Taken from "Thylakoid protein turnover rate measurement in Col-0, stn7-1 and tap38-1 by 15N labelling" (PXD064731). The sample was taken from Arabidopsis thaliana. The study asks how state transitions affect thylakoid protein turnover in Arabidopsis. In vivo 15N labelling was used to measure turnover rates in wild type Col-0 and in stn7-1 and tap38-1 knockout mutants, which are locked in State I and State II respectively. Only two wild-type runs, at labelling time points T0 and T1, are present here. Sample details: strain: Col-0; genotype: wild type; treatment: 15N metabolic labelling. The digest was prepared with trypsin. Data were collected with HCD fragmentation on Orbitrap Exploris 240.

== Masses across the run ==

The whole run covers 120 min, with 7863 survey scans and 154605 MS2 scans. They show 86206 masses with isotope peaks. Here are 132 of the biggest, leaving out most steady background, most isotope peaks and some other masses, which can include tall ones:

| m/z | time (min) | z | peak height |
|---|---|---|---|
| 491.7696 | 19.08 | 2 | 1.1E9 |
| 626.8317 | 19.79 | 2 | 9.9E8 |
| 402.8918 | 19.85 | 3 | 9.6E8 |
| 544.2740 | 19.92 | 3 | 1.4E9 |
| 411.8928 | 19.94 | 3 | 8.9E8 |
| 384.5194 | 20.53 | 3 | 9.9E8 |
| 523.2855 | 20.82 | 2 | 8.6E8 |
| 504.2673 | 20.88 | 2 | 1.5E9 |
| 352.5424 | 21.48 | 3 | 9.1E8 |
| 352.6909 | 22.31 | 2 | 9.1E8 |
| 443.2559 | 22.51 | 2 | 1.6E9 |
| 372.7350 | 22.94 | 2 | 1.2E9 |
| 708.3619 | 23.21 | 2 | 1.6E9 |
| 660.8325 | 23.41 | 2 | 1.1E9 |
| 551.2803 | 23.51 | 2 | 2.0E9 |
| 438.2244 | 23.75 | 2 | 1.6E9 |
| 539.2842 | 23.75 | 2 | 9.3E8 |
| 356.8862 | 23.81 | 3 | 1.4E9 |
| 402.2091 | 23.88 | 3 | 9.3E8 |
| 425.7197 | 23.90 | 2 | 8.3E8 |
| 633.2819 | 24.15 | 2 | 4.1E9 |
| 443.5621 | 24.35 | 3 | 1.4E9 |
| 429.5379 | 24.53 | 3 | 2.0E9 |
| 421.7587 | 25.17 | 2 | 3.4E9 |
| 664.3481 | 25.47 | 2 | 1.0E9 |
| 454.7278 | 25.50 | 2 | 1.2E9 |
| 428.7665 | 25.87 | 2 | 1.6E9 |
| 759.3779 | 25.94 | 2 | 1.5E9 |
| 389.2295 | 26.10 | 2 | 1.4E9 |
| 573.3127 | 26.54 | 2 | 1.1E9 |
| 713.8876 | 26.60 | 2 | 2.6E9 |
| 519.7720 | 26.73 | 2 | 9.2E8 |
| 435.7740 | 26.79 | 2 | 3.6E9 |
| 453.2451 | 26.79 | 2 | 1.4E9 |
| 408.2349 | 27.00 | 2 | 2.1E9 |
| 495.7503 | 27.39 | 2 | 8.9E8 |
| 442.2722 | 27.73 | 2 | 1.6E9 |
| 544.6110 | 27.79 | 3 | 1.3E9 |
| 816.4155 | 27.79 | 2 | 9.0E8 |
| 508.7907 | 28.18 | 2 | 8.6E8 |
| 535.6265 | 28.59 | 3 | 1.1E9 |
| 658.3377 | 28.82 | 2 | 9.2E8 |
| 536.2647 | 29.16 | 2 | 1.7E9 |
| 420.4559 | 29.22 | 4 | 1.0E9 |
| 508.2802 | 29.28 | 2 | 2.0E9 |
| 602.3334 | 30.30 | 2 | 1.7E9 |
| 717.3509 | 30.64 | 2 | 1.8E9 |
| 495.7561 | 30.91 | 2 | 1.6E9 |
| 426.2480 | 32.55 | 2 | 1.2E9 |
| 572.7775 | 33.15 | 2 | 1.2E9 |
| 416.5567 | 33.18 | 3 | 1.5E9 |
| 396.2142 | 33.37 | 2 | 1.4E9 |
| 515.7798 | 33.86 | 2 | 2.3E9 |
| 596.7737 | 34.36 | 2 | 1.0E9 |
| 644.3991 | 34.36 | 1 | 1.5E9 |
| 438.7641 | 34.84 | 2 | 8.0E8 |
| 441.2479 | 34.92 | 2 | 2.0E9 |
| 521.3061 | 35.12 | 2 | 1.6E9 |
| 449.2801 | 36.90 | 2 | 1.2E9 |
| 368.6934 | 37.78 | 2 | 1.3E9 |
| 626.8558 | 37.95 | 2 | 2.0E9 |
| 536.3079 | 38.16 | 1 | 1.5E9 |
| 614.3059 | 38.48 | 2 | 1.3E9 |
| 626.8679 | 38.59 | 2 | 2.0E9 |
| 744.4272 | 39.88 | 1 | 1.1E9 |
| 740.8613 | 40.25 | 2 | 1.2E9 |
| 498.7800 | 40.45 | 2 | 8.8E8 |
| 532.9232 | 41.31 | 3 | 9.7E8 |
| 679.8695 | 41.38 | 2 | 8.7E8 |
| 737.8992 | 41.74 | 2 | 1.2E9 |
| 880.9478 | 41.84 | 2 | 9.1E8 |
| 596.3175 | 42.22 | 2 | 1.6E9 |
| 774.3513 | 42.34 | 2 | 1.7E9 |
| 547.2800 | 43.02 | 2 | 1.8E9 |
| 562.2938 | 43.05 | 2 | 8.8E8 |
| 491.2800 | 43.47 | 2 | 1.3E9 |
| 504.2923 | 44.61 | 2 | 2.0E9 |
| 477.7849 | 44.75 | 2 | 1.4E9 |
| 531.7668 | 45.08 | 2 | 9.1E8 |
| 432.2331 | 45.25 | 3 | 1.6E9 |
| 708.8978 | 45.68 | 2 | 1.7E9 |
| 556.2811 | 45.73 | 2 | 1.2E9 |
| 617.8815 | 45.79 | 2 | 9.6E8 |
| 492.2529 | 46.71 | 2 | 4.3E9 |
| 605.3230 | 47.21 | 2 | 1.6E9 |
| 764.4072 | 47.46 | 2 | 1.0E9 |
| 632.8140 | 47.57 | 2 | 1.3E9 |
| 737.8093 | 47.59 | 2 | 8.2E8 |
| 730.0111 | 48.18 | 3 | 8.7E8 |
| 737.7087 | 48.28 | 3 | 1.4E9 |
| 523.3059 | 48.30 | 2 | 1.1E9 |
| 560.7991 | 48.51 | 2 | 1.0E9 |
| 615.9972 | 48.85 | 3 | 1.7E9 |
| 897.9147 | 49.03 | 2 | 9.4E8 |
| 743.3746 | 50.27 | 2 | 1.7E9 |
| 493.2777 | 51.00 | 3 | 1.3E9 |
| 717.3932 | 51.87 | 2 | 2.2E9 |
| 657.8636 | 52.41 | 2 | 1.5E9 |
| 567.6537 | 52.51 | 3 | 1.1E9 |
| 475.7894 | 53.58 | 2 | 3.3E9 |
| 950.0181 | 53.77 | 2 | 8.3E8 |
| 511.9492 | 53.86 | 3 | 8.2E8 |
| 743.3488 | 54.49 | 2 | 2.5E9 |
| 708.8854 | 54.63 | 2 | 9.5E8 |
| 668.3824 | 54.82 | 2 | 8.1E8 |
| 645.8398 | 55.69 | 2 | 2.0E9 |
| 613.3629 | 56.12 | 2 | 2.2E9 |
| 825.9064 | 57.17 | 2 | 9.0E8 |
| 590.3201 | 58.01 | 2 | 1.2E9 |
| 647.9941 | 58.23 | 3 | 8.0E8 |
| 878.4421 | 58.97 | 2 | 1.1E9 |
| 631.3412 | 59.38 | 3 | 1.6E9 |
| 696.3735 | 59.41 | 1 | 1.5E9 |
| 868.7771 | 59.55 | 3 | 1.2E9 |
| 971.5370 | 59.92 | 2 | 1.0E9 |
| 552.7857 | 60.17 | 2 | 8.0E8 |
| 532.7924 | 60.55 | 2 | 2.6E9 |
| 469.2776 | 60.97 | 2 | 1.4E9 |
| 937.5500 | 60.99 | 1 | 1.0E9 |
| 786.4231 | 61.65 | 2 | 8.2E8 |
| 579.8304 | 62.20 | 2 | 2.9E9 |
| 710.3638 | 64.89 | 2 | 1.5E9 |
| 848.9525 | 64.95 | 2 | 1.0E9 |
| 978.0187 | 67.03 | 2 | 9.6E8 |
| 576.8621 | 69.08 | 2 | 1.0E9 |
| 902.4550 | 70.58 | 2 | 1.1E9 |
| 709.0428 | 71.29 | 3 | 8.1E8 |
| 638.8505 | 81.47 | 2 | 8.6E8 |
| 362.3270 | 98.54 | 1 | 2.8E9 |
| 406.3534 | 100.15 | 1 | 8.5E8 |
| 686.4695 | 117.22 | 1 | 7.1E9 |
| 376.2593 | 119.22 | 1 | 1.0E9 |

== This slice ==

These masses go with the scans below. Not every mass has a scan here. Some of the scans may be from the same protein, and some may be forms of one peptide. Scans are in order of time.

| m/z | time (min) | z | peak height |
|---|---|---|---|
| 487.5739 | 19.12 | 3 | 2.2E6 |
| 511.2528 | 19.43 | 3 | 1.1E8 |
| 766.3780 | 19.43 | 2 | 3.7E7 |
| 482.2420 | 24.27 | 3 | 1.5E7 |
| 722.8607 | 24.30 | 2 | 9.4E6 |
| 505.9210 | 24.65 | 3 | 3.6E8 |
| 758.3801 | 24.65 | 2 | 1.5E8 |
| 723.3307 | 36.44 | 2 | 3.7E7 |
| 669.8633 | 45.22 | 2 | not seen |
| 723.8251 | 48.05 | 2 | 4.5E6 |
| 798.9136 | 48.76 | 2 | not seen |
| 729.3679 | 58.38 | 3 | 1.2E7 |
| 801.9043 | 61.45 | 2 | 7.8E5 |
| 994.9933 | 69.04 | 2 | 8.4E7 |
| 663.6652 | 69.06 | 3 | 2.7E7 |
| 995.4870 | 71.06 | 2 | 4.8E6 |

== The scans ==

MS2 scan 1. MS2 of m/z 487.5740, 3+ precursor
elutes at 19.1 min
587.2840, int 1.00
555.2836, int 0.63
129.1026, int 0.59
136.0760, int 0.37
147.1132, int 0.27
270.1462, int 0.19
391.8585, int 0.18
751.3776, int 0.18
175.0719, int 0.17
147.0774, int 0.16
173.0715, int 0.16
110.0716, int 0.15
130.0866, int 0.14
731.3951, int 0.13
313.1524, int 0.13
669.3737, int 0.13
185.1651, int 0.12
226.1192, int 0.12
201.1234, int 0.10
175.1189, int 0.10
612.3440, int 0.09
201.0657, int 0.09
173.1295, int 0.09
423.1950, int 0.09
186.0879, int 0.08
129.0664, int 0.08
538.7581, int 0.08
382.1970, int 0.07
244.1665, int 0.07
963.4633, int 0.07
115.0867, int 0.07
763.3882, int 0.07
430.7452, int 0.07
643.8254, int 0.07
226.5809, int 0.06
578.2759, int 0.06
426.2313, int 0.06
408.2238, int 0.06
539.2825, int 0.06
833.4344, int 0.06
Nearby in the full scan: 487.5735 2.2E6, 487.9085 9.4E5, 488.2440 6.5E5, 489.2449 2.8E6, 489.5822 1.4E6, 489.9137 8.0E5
Proposed peptide: SSIPADRVPDM(+15.99)EK - 90%
From: Cytochrome b6-f complex iron-sulfur subunit, chloroplastic (petC, Q9ZR03)
Interpreted peaks:
587.2840, int 1.00 = y10++
555.2836, int 0.63 = y10-CH4SO++
129.1026, int 0.59 = y1-H2O
136.0760, int 0.37 = none
147.1132, int 0.27 = y1
270.1462, int 0.19 = b3-H2O
391.8585, int 0.18 = y10+++
751.3776, int 0.18 = none
175.0719, int 0.17 = b2
147.0774, int 0.16 = a2
173.0715, int 0.16 = none
110.0716, int 0.15 = none
130.0866, int 0.14 = y1-NH3
731.3951, int 0.13 = none
313.1524, int 0.13 = none
669.3737, int 0.13 = none
185.1651, int 0.12 = none
226.1192, int 0.12 = none
201.1234, int 0.10 = none
175.1189, int 0.10 = none
612.3440, int 0.09 = none
201.0657, int 0.09 = none
173.1295, int 0.09 = none
423.1950, int 0.09 = y3
186.0879, int 0.08 = none
129.0664, int 0.08 = none
538.7581, int 0.08 = y9++
382.1970, int 0.07 = none
244.1665, int 0.07 = none
963.4633, int 0.07 = none
115.0867, int 0.07 = none
763.3882, int 0.07 = none
430.7452, int 0.07 = none
643.8254, int 0.07 = y11++
226.5809, int 0.06 = none
578.2759, int 0.06 = y10-H2O++
426.2313, int 0.06 = none
408.2238, int 0.06 = none
539.2825, int 0.06 = none
833.4344, int 0.06 = none

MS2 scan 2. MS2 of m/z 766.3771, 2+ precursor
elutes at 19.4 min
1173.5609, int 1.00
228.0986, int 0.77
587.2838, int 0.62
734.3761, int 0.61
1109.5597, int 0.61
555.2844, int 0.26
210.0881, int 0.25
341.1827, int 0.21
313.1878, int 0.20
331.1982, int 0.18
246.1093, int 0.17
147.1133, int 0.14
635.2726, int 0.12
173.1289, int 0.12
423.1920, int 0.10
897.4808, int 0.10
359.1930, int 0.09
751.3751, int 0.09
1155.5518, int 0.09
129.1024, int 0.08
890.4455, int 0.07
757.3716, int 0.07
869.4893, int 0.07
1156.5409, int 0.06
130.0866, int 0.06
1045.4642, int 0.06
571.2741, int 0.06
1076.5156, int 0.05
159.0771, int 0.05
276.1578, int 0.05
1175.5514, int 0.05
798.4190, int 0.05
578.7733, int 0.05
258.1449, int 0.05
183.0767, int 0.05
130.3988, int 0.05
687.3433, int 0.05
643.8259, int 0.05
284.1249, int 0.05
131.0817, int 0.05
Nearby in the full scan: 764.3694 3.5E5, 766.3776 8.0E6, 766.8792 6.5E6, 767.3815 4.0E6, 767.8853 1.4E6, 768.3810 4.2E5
Compared with scan 1, the neutral mass is about 71.04 Da heavier. Shared peaks include scan 1's y1, y3, y10++ and y11++. Moved by the same mass: scan 1's b2 to 246.1093 (b3 here).
Proposed peptide: ASSIPADRVPDM(+15.99)EK - 99%
From: Cytochrome b6-f complex iron-sulfur subunit, chloroplastic (petC, Q9ZR03)
Interpreted peaks:
1173.5609, int 1.00 = y10
228.0986, int 0.77 = b3-H2O
587.2838, int 0.62 = y10++
734.3761, int 0.61 = prec-CH4SO++
1109.5597, int 0.61 = b11
555.2844, int 0.26 = b11++
210.0881, int 0.25 = none
341.1827, int 0.21 = b4-H2O
313.1878, int 0.20 = none
331.1982, int 0.18 = a4
246.1093, int 0.17 = b3
147.1133, int 0.14 = y1
635.2726, int 0.12 = y5
173.1289, int 0.12 = none
423.1920, int 0.10 = y3
897.4808, int 0.10 = b9
359.1930, int 0.09 = b4
751.3751, int 0.09 = none
1155.5518, int 0.09 = y10-H2O
129.1024, int 0.08 = y1-H2O
890.4455, int 0.07 = y7
757.3716, int 0.07 = prec-H2O++
869.4893, int 0.07 = a9
1156.5409, int 0.06 = y10-NH3
130.0866, int 0.06 = y1-NH3
1045.4642, int 0.06 = none
571.2741, int 0.06 = y5-CH4SO
1076.5156, int 0.05 = y9
159.0771, int 0.05 = b2
276.1578, int 0.05 = y2
1175.5514, int 0.05 = none
798.4190, int 0.05 = b8
578.7733, int 0.05 = y10-NH3++
258.1449, int 0.05 = y2-H2O
183.0767, int 0.05 = none
130.3988, int 0.05 = none
687.3433, int 0.05 = y12++
643.8259, int 0.05 = y11++
284.1249, int 0.05 = internal-PAD
131.0817, int 0.05 = a2

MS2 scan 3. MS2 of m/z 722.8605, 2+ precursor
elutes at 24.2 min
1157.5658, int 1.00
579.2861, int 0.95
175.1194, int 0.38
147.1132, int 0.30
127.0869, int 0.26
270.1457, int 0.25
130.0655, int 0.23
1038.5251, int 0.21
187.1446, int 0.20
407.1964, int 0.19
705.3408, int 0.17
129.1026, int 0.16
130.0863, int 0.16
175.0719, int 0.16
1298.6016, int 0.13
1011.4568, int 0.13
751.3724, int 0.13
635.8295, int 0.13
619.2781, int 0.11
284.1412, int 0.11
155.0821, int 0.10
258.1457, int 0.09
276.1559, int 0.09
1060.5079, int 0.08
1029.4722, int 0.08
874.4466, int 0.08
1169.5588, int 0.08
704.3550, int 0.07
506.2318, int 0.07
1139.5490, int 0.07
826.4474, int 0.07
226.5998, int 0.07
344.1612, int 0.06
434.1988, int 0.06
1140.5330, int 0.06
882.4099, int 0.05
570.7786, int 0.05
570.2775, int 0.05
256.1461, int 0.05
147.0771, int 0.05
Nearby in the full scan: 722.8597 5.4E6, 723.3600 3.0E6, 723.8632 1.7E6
Compared with scan 1, this peptide measures about 15.99 Da lighter. Shared peaks include that scan's b2 and y1. Shifted by that mass, divided by the ion's charge: scan 1's y3 to 407.1964, y10++ to 579.2861, y11++ to 635.8295.
Proposed peptide: SSIPADRVPDMEK - 99%
From: Cytochrome b6-f complex iron-sulfur subunit, chloroplastic (petC, Q9ZR03)
Interpreted peaks:
1157.5658, int 1.00 = y10
579.2861, int 0.95 = y10++
175.1194, int 0.38 = none
147.1132, int 0.30 = y1
127.0869, int 0.26 = none
270.1457, int 0.25 = b3-H2O
130.0655, int 0.23 = none
1038.5251, int 0.21 = b10
187.1446, int 0.20 = none
407.1964, int 0.19 = y3
705.3408, int 0.17 = none
129.1026, int 0.16 = y1-H2O
130.0863, int 0.16 = y1-NH3
175.0719, int 0.16 = b2
1298.6016, int 0.13 = b12
1011.4568, int 0.13 = none
751.3724, int 0.13 = none
635.8295, int 0.13 = y11++
619.2781, int 0.11 = y5
284.1412, int 0.11 = none
155.0821, int 0.10 = none
258.1457, int 0.09 = y2-H2O
276.1559, int 0.09 = y2
1060.5079, int 0.08 = y9
1029.4722, int 0.08 = none
874.4466, int 0.08 = y7
1169.5588, int 0.08 = b11
704.3550, int 0.07 = none
506.2318, int 0.07 = none
1139.5490, int 0.07 = y10-H2O
826.4474, int 0.07 = b8
226.5998, int 0.07 = none
344.1612, int 0.06 = none
434.1988, int 0.06 = none
1140.5330, int 0.06 = y10-NH3
882.4099, int 0.05 = none
570.7786, int 0.05 = y10-NH3++
570.2775, int 0.05 = y10-H2O++
256.1461, int 0.05 = none
147.0771, int 0.05 = a2

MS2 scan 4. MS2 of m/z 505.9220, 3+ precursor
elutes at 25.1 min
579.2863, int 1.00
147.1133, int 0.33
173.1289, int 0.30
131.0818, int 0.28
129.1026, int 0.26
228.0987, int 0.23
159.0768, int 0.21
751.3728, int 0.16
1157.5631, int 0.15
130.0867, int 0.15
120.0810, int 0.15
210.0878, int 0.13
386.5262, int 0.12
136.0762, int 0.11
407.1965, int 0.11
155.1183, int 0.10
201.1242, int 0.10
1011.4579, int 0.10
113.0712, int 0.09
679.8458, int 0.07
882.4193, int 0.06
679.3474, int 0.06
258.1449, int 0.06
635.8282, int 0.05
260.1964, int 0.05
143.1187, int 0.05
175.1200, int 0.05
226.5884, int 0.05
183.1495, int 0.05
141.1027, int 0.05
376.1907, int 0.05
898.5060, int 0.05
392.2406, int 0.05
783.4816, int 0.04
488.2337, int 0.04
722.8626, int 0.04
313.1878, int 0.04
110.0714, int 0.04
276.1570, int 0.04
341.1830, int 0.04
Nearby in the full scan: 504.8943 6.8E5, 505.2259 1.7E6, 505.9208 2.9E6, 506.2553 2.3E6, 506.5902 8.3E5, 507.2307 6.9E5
Compared with scan 2, this peptide measures about 16.00 Da lighter. Shared peaks include that scan's b2, y1 and y2. Moved by the same mass, divided by the ion's charge: scan 2's y3 to 407.1965, y10 to 1157.5631, y10++ to 579.2863, y11++ to 635.8282, y12++ to 679.3474.
Proposed peptide: ASSIPADRVPDMEK - 99%
From: Cytochrome b6-f complex iron-sulfur subunit, chloroplastic (petC, Q9ZR03)
Interpreted peaks:
579.2863, int 1.00 = y10++
147.1133, int 0.33 = y1
173.1289, int 0.30 = internal-SI-CO
131.0818, int 0.28 = a2
129.1026, int 0.26 = y1-H2O
228.0987, int 0.23 = b3-H2O
159.0768, int 0.21 = b2
751.3728, int 0.16 = none
1157.5631, int 0.15 = y10
130.0867, int 0.15 = y1-NH3
120.0810, int 0.15 = none
210.0878, int 0.13 = none
386.5262, int 0.12 = none
136.0762, int 0.11 = none
407.1965, int 0.11 = y3
155.1183, int 0.10 = none
201.1242, int 0.10 = internal-SI
1011.4579, int 0.10 = none
113.0712, int 0.09 = none
679.8458, int 0.07 = y12++ isotope
882.4193, int 0.06 = none
679.3474, int 0.06 = y12++
258.1449, int 0.06 = y2-H2O
635.8282, int 0.05 = y11++
260.1964, int 0.05 = none
143.1187, int 0.05 = none
175.1200, int 0.05 = none
226.5884, int 0.05 = none
183.1495, int 0.05 = none
141.1027, int 0.05 = none
376.1907, int 0.05 = none
898.5060, int 0.05 = none
392.2406, int 0.05 = none
783.4816, int 0.04 = none
488.2337, int 0.04 = none
722.8626, int 0.04 = y13++
313.1878, int 0.04 = none
110.0714, int 0.04 = none
276.1570, int 0.04 = y2
341.1830, int 0.04 = b4-H2O

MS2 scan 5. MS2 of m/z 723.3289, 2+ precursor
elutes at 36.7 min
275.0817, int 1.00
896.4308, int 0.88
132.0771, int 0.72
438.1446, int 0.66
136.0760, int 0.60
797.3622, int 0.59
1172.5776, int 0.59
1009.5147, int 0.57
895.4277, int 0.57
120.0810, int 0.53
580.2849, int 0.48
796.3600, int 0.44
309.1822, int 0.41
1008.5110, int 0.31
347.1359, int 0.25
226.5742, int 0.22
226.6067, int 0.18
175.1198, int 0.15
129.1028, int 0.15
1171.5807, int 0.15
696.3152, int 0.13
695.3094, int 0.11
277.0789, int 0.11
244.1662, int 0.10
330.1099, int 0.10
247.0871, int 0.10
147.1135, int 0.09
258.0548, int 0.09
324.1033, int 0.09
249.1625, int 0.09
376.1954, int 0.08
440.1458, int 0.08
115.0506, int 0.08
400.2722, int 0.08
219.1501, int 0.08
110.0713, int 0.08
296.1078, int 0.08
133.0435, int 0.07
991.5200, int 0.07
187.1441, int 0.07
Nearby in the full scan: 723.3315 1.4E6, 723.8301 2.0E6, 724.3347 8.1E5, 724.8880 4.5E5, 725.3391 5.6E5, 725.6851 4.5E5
Proposed peptide: NC(+57.02)YIVTDGFSGGR - 99%
From: Calcium sensing receptor, chloroplastic (CAS, Q9FN48)
Interpreted peaks:
275.0817, int 1.00 = b2
896.4308, int 0.88 = none
132.0771, int 0.72 = none
438.1446, int 0.66 = b3
136.0760, int 0.60 = imm(Y)
797.3622, int 0.59 = none
1172.5776, int 0.59 = none
1009.5147, int 0.57 = none
895.4277, int 0.57 = y9
120.0810, int 0.53 = imm(F)
580.2849, int 0.48 = y6
796.3600, int 0.44 = y8
309.1822, int 0.41 = none
1008.5110, int 0.31 = y10
347.1359, int 0.25 = none
226.5742, int 0.22 = none
226.6067, int 0.18 = none
175.1198, int 0.15 = y1
129.1028, int 0.15 = none
1171.5807, int 0.15 = y11
696.3152, int 0.13 = none
695.3094, int 0.11 = y7
277.0789, int 0.11 = none
244.1662, int 0.10 = none
330.1099, int 0.10 = none
247.0871, int 0.10 = a2
147.1135, int 0.09 = none
258.0548, int 0.09 = b2-NH3
324.1033, int 0.09 = internal-C(+57.02)Y
249.1625, int 0.09 = none
376.1954, int 0.08 = y4
440.1458, int 0.08 = none
115.0506, int 0.08 = internal-GG
400.2722, int 0.08 = none
219.1501, int 0.08 = none
110.0713, int 0.08 = none
296.1078, int 0.08 = internal-C(+57.02)Y-CO
133.0435, int 0.07 = imm(C(cam))
991.5200, int 0.07 = none
187.1441, int 0.07 = none

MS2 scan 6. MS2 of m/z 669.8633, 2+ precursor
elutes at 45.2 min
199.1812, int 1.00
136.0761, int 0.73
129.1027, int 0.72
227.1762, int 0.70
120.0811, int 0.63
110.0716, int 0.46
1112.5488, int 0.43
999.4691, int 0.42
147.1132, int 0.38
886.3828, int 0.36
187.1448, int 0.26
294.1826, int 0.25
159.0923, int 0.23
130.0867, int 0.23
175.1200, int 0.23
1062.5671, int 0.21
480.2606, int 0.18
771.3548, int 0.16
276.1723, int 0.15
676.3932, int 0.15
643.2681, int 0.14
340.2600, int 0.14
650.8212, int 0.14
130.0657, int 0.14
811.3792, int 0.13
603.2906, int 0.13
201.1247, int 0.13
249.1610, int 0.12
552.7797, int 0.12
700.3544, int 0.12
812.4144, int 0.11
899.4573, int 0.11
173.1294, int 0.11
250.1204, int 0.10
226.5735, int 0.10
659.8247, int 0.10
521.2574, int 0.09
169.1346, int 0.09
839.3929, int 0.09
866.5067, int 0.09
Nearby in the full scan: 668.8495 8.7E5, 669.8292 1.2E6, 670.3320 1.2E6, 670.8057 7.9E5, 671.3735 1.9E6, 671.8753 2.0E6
Proposed peptide: IIILDSYTDSAK - 99%
From: Calcium sensing receptor, chloroplastic (CAS, Q9FN48)
Interpreted peaks:
199.1812, int 1.00 = a2
136.0761, int 0.73 = imm(Y)
129.1027, int 0.72 = y1-H2O
227.1762, int 0.70 = b2
120.0811, int 0.63 = none
110.0716, int 0.46 = none
1112.5488, int 0.43 = y10
999.4691, int 0.42 = y9
147.1132, int 0.38 = y1
886.3828, int 0.36 = y8
187.1448, int 0.26 = none
294.1826, int 0.25 = none
159.0923, int 0.23 = none
130.0867, int 0.23 = y1-NH3
175.1200, int 0.23 = none
1062.5671, int 0.21 = none
480.2606, int 0.18 = none
771.3548, int 0.16 = y7
276.1723, int 0.15 = none
676.3932, int 0.15 = none
643.2681, int 0.14 = none
340.2600, int 0.14 = b3
650.8212, int 0.14 = none
130.0657, int 0.14 = none
811.3792, int 0.13 = none
603.2906, int 0.13 = none
201.1247, int 0.13 = y2-NH3
249.1610, int 0.12 = none
552.7797, int 0.12 = none
700.3544, int 0.12 = none
812.4144, int 0.11 = none
899.4573, int 0.11 = none
173.1294, int 0.11 = none
250.1204, int 0.10 = none
226.5735, int 0.10 = none
659.8247, int 0.10 = none
521.2574, int 0.09 = y5
169.1346, int 0.09 = none
839.3929, int 0.09 = none
866.5067, int 0.09 = none

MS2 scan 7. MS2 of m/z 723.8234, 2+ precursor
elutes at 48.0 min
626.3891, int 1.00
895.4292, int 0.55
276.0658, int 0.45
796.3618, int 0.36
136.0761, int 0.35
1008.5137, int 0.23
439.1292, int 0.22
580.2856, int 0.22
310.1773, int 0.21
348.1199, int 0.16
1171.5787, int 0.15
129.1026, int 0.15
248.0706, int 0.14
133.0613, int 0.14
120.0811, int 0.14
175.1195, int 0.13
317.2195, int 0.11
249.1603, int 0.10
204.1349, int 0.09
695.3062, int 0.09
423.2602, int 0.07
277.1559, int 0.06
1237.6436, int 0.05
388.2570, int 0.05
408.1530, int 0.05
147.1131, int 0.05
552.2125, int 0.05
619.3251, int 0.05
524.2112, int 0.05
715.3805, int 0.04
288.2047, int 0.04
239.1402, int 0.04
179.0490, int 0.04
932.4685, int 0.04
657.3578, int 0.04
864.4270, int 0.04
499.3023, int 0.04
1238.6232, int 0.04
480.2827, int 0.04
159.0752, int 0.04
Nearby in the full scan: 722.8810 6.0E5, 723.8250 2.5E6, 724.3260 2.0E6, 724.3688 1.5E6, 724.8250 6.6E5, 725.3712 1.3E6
Against scan 5, the neutral mass is about 0.99 Da heavier. The peaks in common include scan 5's y1, y6, y7, y8, y9, y10 and y11. Moved by the same mass: that scan's b2 to 276.0658, b3 to 439.1292.
Proposed peptide: N(+0.98)C(+57.02)YIVTDGFSGGR - 99%
From: Calcium sensing receptor, chloroplastic (CAS, Q9FN48)
Interpreted peaks:
626.3891, int 1.00 = none
895.4292, int 0.55 = y9
276.0658, int 0.45 = b2
796.3618, int 0.36 = y8
136.0761, int 0.35 = imm(Y)
1008.5137, int 0.23 = y10
439.1292, int 0.22 = b3
580.2856, int 0.22 = y6
310.1773, int 0.21 = none
348.1199, int 0.16 = none
1171.5787, int 0.15 = y11
129.1026, int 0.15 = none
248.0706, int 0.14 = a2
133.0613, int 0.14 = none
120.0811, int 0.14 = imm(F)
175.1195, int 0.13 = y1
317.2195, int 0.11 = none
249.1603, int 0.10 = internal-YI-CO
204.1349, int 0.09 = none
695.3062, int 0.09 = y7
423.2602, int 0.07 = none
277.1559, int 0.06 = internal-YI
1237.6436, int 0.05 = none
388.2570, int 0.05 = none
408.1530, int 0.05 = none
147.1131, int 0.05 = none
552.2125, int 0.05 = b4
619.3251, int 0.05 = none
524.2112, int 0.05 = none
715.3805, int 0.04 = none
288.2047, int 0.04 = none
239.1402, int 0.04 = none
179.0490, int 0.04 = none
932.4685, int 0.04 = none
657.3578, int 0.04 = none
864.4270, int 0.04 = none
499.3023, int 0.04 = none
1238.6232, int 0.04 = none
480.2827, int 0.04 = none
159.0752, int 0.04 = none

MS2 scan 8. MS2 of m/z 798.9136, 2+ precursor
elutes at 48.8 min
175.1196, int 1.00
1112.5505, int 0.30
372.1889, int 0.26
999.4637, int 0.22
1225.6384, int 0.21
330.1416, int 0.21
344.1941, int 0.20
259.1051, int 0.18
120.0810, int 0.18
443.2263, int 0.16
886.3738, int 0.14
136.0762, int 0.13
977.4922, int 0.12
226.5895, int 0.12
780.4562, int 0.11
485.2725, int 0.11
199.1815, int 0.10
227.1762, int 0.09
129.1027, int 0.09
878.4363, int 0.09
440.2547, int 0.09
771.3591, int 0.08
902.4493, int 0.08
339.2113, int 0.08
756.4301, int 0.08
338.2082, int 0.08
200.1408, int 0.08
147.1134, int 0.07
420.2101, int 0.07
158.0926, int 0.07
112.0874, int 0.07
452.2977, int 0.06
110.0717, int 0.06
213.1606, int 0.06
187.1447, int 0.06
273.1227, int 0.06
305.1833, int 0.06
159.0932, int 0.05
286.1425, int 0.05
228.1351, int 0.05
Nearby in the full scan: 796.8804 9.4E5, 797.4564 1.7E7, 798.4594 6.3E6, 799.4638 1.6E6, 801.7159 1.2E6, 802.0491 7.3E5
Against scan 6, the neutral mass is about 258.10 Da heavier. Shared peaks include that scan's y1, y7, y8, y9 and y10. Shifted by that mass: that scan's b2 to 485.2725 (b5 here).
Proposed peptide: GSNIIILDSYTDSAK - 99%
From: Calcium sensing receptor, chloroplastic (CAS, Q9FN48)
Interpreted peaks:
175.1196, int 1.00 = none
1112.5505, int 0.30 = y10
372.1889, int 0.26 = b4
999.4637, int 0.22 = y9
1225.6384, int 0.21 = y11
330.1416, int 0.21 = none
344.1941, int 0.20 = a4
259.1051, int 0.18 = b3
120.0810, int 0.18 = none
443.2263, int 0.16 = none
886.3738, int 0.14 = y8
136.0762, int 0.13 = imm(Y)
977.4922, int 0.12 = none
226.5895, int 0.12 = none
780.4562, int 0.11 = none
485.2725, int 0.11 = b5
199.1815, int 0.10 = none
227.1762, int 0.09 = none
129.1027, int 0.09 = y1-H2O
878.4363, int 0.09 = none
440.2547, int 0.09 = none
771.3591, int 0.08 = y7
902.4493, int 0.08 = none
339.2113, int 0.08 = none
756.4301, int 0.08 = none
338.2082, int 0.08 = none
200.1408, int 0.08 = y2-H2O
147.1134, int 0.07 = y1
420.2101, int 0.07 = y4
158.0926, int 0.07 = none
112.0874, int 0.07 = none
452.2977, int 0.06 = none
110.0717, int 0.06 = none
213.1606, int 0.06 = none
187.1447, int 0.06 = none
273.1227, int 0.06 = none
305.1833, int 0.06 = y3
159.0932, int 0.05 = none
286.1425, int 0.05 = none
228.1351, int 0.05 = none

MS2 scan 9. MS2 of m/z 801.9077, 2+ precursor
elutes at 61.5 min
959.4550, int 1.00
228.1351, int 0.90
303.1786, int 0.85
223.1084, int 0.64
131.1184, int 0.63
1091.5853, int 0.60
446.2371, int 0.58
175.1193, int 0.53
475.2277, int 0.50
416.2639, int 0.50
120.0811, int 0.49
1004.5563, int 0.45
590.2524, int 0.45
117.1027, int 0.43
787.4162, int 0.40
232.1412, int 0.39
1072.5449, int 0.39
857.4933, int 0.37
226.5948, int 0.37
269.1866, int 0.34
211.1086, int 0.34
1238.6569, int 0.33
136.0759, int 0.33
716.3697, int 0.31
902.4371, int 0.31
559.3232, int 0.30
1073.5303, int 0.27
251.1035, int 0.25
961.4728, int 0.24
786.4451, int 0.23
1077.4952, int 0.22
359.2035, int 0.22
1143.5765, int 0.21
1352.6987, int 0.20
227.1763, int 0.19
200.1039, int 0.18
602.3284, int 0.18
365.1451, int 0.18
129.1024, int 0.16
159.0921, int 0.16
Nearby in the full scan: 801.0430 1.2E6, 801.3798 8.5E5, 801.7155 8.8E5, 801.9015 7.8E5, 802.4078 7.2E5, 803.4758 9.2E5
Proposed peptide: SYNFSFAQVLSPSR - 99%
From: Calcium sensing receptor, chloroplastic (CAS, Q9FN48)
Interpreted peaks:
959.4550, int 1.00 = none
228.1351, int 0.90 = none
303.1786, int 0.85 = none
223.1084, int 0.64 = a2
131.1184, int 0.63 = none
1091.5853, int 0.60 = y10
446.2371, int 0.58 = y4
175.1193, int 0.53 = y1
475.2277, int 0.50 = none
416.2639, int 0.50 = none
120.0811, int 0.49 = imm(F)
1004.5563, int 0.45 = y9
590.2524, int 0.45 = none
117.1027, int 0.43 = none
787.4162, int 0.40 = none
232.1412, int 0.39 = none
1072.5449, int 0.39 = none
857.4933, int 0.37 = y8
226.5948, int 0.37 = none
269.1866, int 0.34 = none
211.1086, int 0.34 = none
1238.6569, int 0.33 = y11
136.0759, int 0.33 = imm(Y)
716.3697, int 0.31 = none
902.4371, int 0.31 = none
559.3232, int 0.30 = y5
1073.5303, int 0.27 = none
251.1035, int 0.25 = b2
961.4728, int 0.24 = none
786.4451, int 0.23 = y7
1077.4952, int 0.22 = none
359.2035, int 0.22 = y3
1143.5765, int 0.21 = none
1352.6987, int 0.20 = y12
227.1763, int 0.19 = none
200.1039, int 0.18 = none
602.3284, int 0.18 = none
365.1451, int 0.18 = b3
129.1024, int 0.16 = none
159.0921, int 0.16 = none

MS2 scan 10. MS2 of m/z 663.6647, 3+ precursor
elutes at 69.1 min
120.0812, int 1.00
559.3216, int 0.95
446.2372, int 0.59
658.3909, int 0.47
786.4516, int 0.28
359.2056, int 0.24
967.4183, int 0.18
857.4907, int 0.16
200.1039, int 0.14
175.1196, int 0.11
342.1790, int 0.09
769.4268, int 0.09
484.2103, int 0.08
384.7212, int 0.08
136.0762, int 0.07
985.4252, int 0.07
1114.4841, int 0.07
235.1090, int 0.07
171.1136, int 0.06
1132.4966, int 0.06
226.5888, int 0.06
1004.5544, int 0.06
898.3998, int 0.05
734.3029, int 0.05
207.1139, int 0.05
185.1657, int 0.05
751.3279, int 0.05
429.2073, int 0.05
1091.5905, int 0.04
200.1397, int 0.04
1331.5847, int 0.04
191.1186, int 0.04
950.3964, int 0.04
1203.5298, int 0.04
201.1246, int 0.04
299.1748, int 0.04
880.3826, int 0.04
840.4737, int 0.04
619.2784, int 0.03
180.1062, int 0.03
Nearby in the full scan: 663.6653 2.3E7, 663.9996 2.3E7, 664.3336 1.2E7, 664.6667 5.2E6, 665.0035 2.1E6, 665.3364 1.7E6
Relative to scan 9, this peptide measures about 386.17 Da heavier. The peaks in common include that scan's y1, y3, y4, y5, y7, y8, y9 and y10. Shifted by that mass: that scan's b3 to 751.3279 (b7 here).
Proposed peptide: LGTDSYNFSFAQVLSPSR - 99%
From: Calcium sensing receptor, chloroplastic (CAS, Q9FN48)
Interpreted peaks:
120.0812, int 1.00 = imm(F)
559.3216, int 0.95 = y5
446.2372, int 0.59 = y4
658.3909, int 0.47 = y6
786.4516, int 0.28 = y7
359.2056, int 0.24 = y3
967.4183, int 0.18 = b9-H2O
857.4907, int 0.16 = y8
200.1039, int 0.14 = internal-AQ
175.1196, int 0.11 = y1
342.1790, int 0.09 = y3-NH3
769.4268, int 0.09 = y7-NH3
484.2103, int 0.08 = none
384.7212, int 0.08 = y7-H2O++
136.0762, int 0.07 = imm(Y)
985.4252, int 0.07 = b9
1114.4841, int 0.07 = b10-H2O
235.1090, int 0.07 = internal-FS
171.1136, int 0.06 = b2
1132.4966, int 0.06 = b10
226.5888, int 0.06 = none
1004.5544, int 0.06 = y9
898.3998, int 0.05 = b8
734.3029, int 0.05 = b7-NH3
207.1139, int 0.05 = internal-FS-CO
185.1657, int 0.05 = none
751.3279, int 0.05 = b7
429.2073, int 0.05 = y4-NH3
1091.5905, int 0.04 = y10
200.1397, int 0.04 = none
1331.5847, int 0.04 = b12
191.1186, int 0.04 = none
950.3964, int 0.04 = none
1203.5298, int 0.04 = b11
201.1246, int 0.04 = internal-LS
299.1748, int 0.04 = internal-AQV
880.3826, int 0.04 = b8-H2O
840.4737, int 0.04 = none
619.2784, int 0.03 = b6-H2O
180.1062, int 0.03 = y3++

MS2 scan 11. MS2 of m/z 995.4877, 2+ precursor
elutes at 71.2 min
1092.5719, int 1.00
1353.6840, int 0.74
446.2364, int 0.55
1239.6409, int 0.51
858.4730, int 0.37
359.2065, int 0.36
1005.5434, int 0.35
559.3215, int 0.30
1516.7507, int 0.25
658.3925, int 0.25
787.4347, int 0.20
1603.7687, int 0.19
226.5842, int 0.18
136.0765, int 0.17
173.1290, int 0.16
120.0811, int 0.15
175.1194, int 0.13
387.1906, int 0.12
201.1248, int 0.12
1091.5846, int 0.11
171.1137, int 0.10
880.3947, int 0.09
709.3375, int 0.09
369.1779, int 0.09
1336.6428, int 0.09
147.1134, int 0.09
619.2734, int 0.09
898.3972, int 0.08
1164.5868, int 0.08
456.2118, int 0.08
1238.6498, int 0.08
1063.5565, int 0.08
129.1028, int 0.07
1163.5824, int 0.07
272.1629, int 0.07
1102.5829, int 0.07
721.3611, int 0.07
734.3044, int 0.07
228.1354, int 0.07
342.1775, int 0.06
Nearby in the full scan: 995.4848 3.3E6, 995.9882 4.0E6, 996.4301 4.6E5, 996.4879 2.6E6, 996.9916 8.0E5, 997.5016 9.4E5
Against scan 10, this peptide measures about 0.99 Da heavier. Shared peaks include that scan's b2, b8, y1, y3, y4, y5 and y6. Shifted by that mass: scan 10's y7 to 787.4347, y8 to 858.4730, y9 to 1005.5434, y10 to 1092.5719.
Proposed peptide: LGTDSYNFSFAQ(+0.98)VLSPSR - 99%
From: Calcium sensing receptor, chloroplastic (CAS, Q9FN48)
Interpreted peaks:
1092.5719, int 1.00 = y10
1353.6840, int 0.74 = y12
446.2364, int 0.55 = y4
1239.6409, int 0.51 = y11
858.4730, int 0.37 = y8
359.2065, int 0.36 = y3
1005.5434, int 0.35 = y9
559.3215, int 0.30 = y5
1516.7507, int 0.25 = y13
658.3925, int 0.25 = y6
787.4347, int 0.20 = y7
1603.7687, int 0.19 = y14
226.5842, int 0.18 = none
136.0765, int 0.17 = imm(Y)
173.1290, int 0.16 = internal-LS-CO
120.0811, int 0.15 = imm(F)
175.1194, int 0.13 = y1
387.1906, int 0.12 = b4
201.1248, int 0.12 = internal-LS
1091.5846, int 0.11 = none
171.1137, int 0.10 = b2
880.3947, int 0.09 = b8-H2O
709.3375, int 0.09 = none
369.1779, int 0.09 = b4-H2O
1336.6428, int 0.09 = none
147.1134, int 0.09 = none
619.2734, int 0.09 = b6-H2O
898.3972, int 0.08 = b8
1164.5868, int 0.08 = none
456.2118, int 0.08 = b5-H2O
1238.6498, int 0.08 = none
1063.5565, int 0.08 = none
129.1028, int 0.07 = none
1163.5824, int 0.07 = none
272.1629, int 0.07 = b3
1102.5829, int 0.07 = none
721.3611, int 0.07 = none
734.3044, int 0.07 = b7-NH3
228.1354, int 0.07 = none
342.1775, int 0.06 = y3-NH3

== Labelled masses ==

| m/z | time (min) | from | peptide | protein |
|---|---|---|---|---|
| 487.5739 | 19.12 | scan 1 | SSIPADRVPDM(+15.99)EK | petC |
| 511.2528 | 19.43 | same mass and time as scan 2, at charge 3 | ASSIPADRVPDM(+15.99)EK | petC |
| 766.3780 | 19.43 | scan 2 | ASSIPADRVPDM(+15.99)EK | petC |
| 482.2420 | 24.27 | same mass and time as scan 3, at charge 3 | SSIPADRVPDMEK | petC |
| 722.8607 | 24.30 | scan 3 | SSIPADRVPDMEK | petC |
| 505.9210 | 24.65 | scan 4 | ASSIPADRVPDMEK | petC |
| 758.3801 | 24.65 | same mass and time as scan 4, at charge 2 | ASSIPADRVPDMEK | petC |
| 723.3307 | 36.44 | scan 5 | NC(+57.02)YIVTDGFSGGR | CAS |
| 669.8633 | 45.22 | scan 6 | IIILDSYTDSAK | CAS |
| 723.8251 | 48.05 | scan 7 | N(+0.98)C(+57.02)YIVTDGFSGGR | CAS |
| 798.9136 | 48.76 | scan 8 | GSNIIILDSYTDSAK | CAS |
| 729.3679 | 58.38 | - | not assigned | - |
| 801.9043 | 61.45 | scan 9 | SYNFSFAQVLSPSR | CAS |
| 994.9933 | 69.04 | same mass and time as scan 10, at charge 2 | LGTDSYNFSFAQVLSPSR | CAS |
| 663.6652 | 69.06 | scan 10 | LGTDSYNFSFAQVLSPSR | CAS |
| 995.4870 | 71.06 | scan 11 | LGTDSYNFSFAQ(+0.98)VLSPSR | CAS |

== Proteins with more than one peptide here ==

- Scans 1, 2, 3 and 4: 2 peptides of Cytochrome b6-f complex iron-sulfur subunit, chloroplastic (petC, Q9ZR03). These scans cover residues 51-64 of its 229 residues.
- Scans 5, 6, 7, 8, 9, 10 and 11: 5 peptides of Calcium sensing receptor, chloroplastic (CAS, Q9FN48). These scans cover residues 302-316, 329-341 and 348-365 of its 387 residues.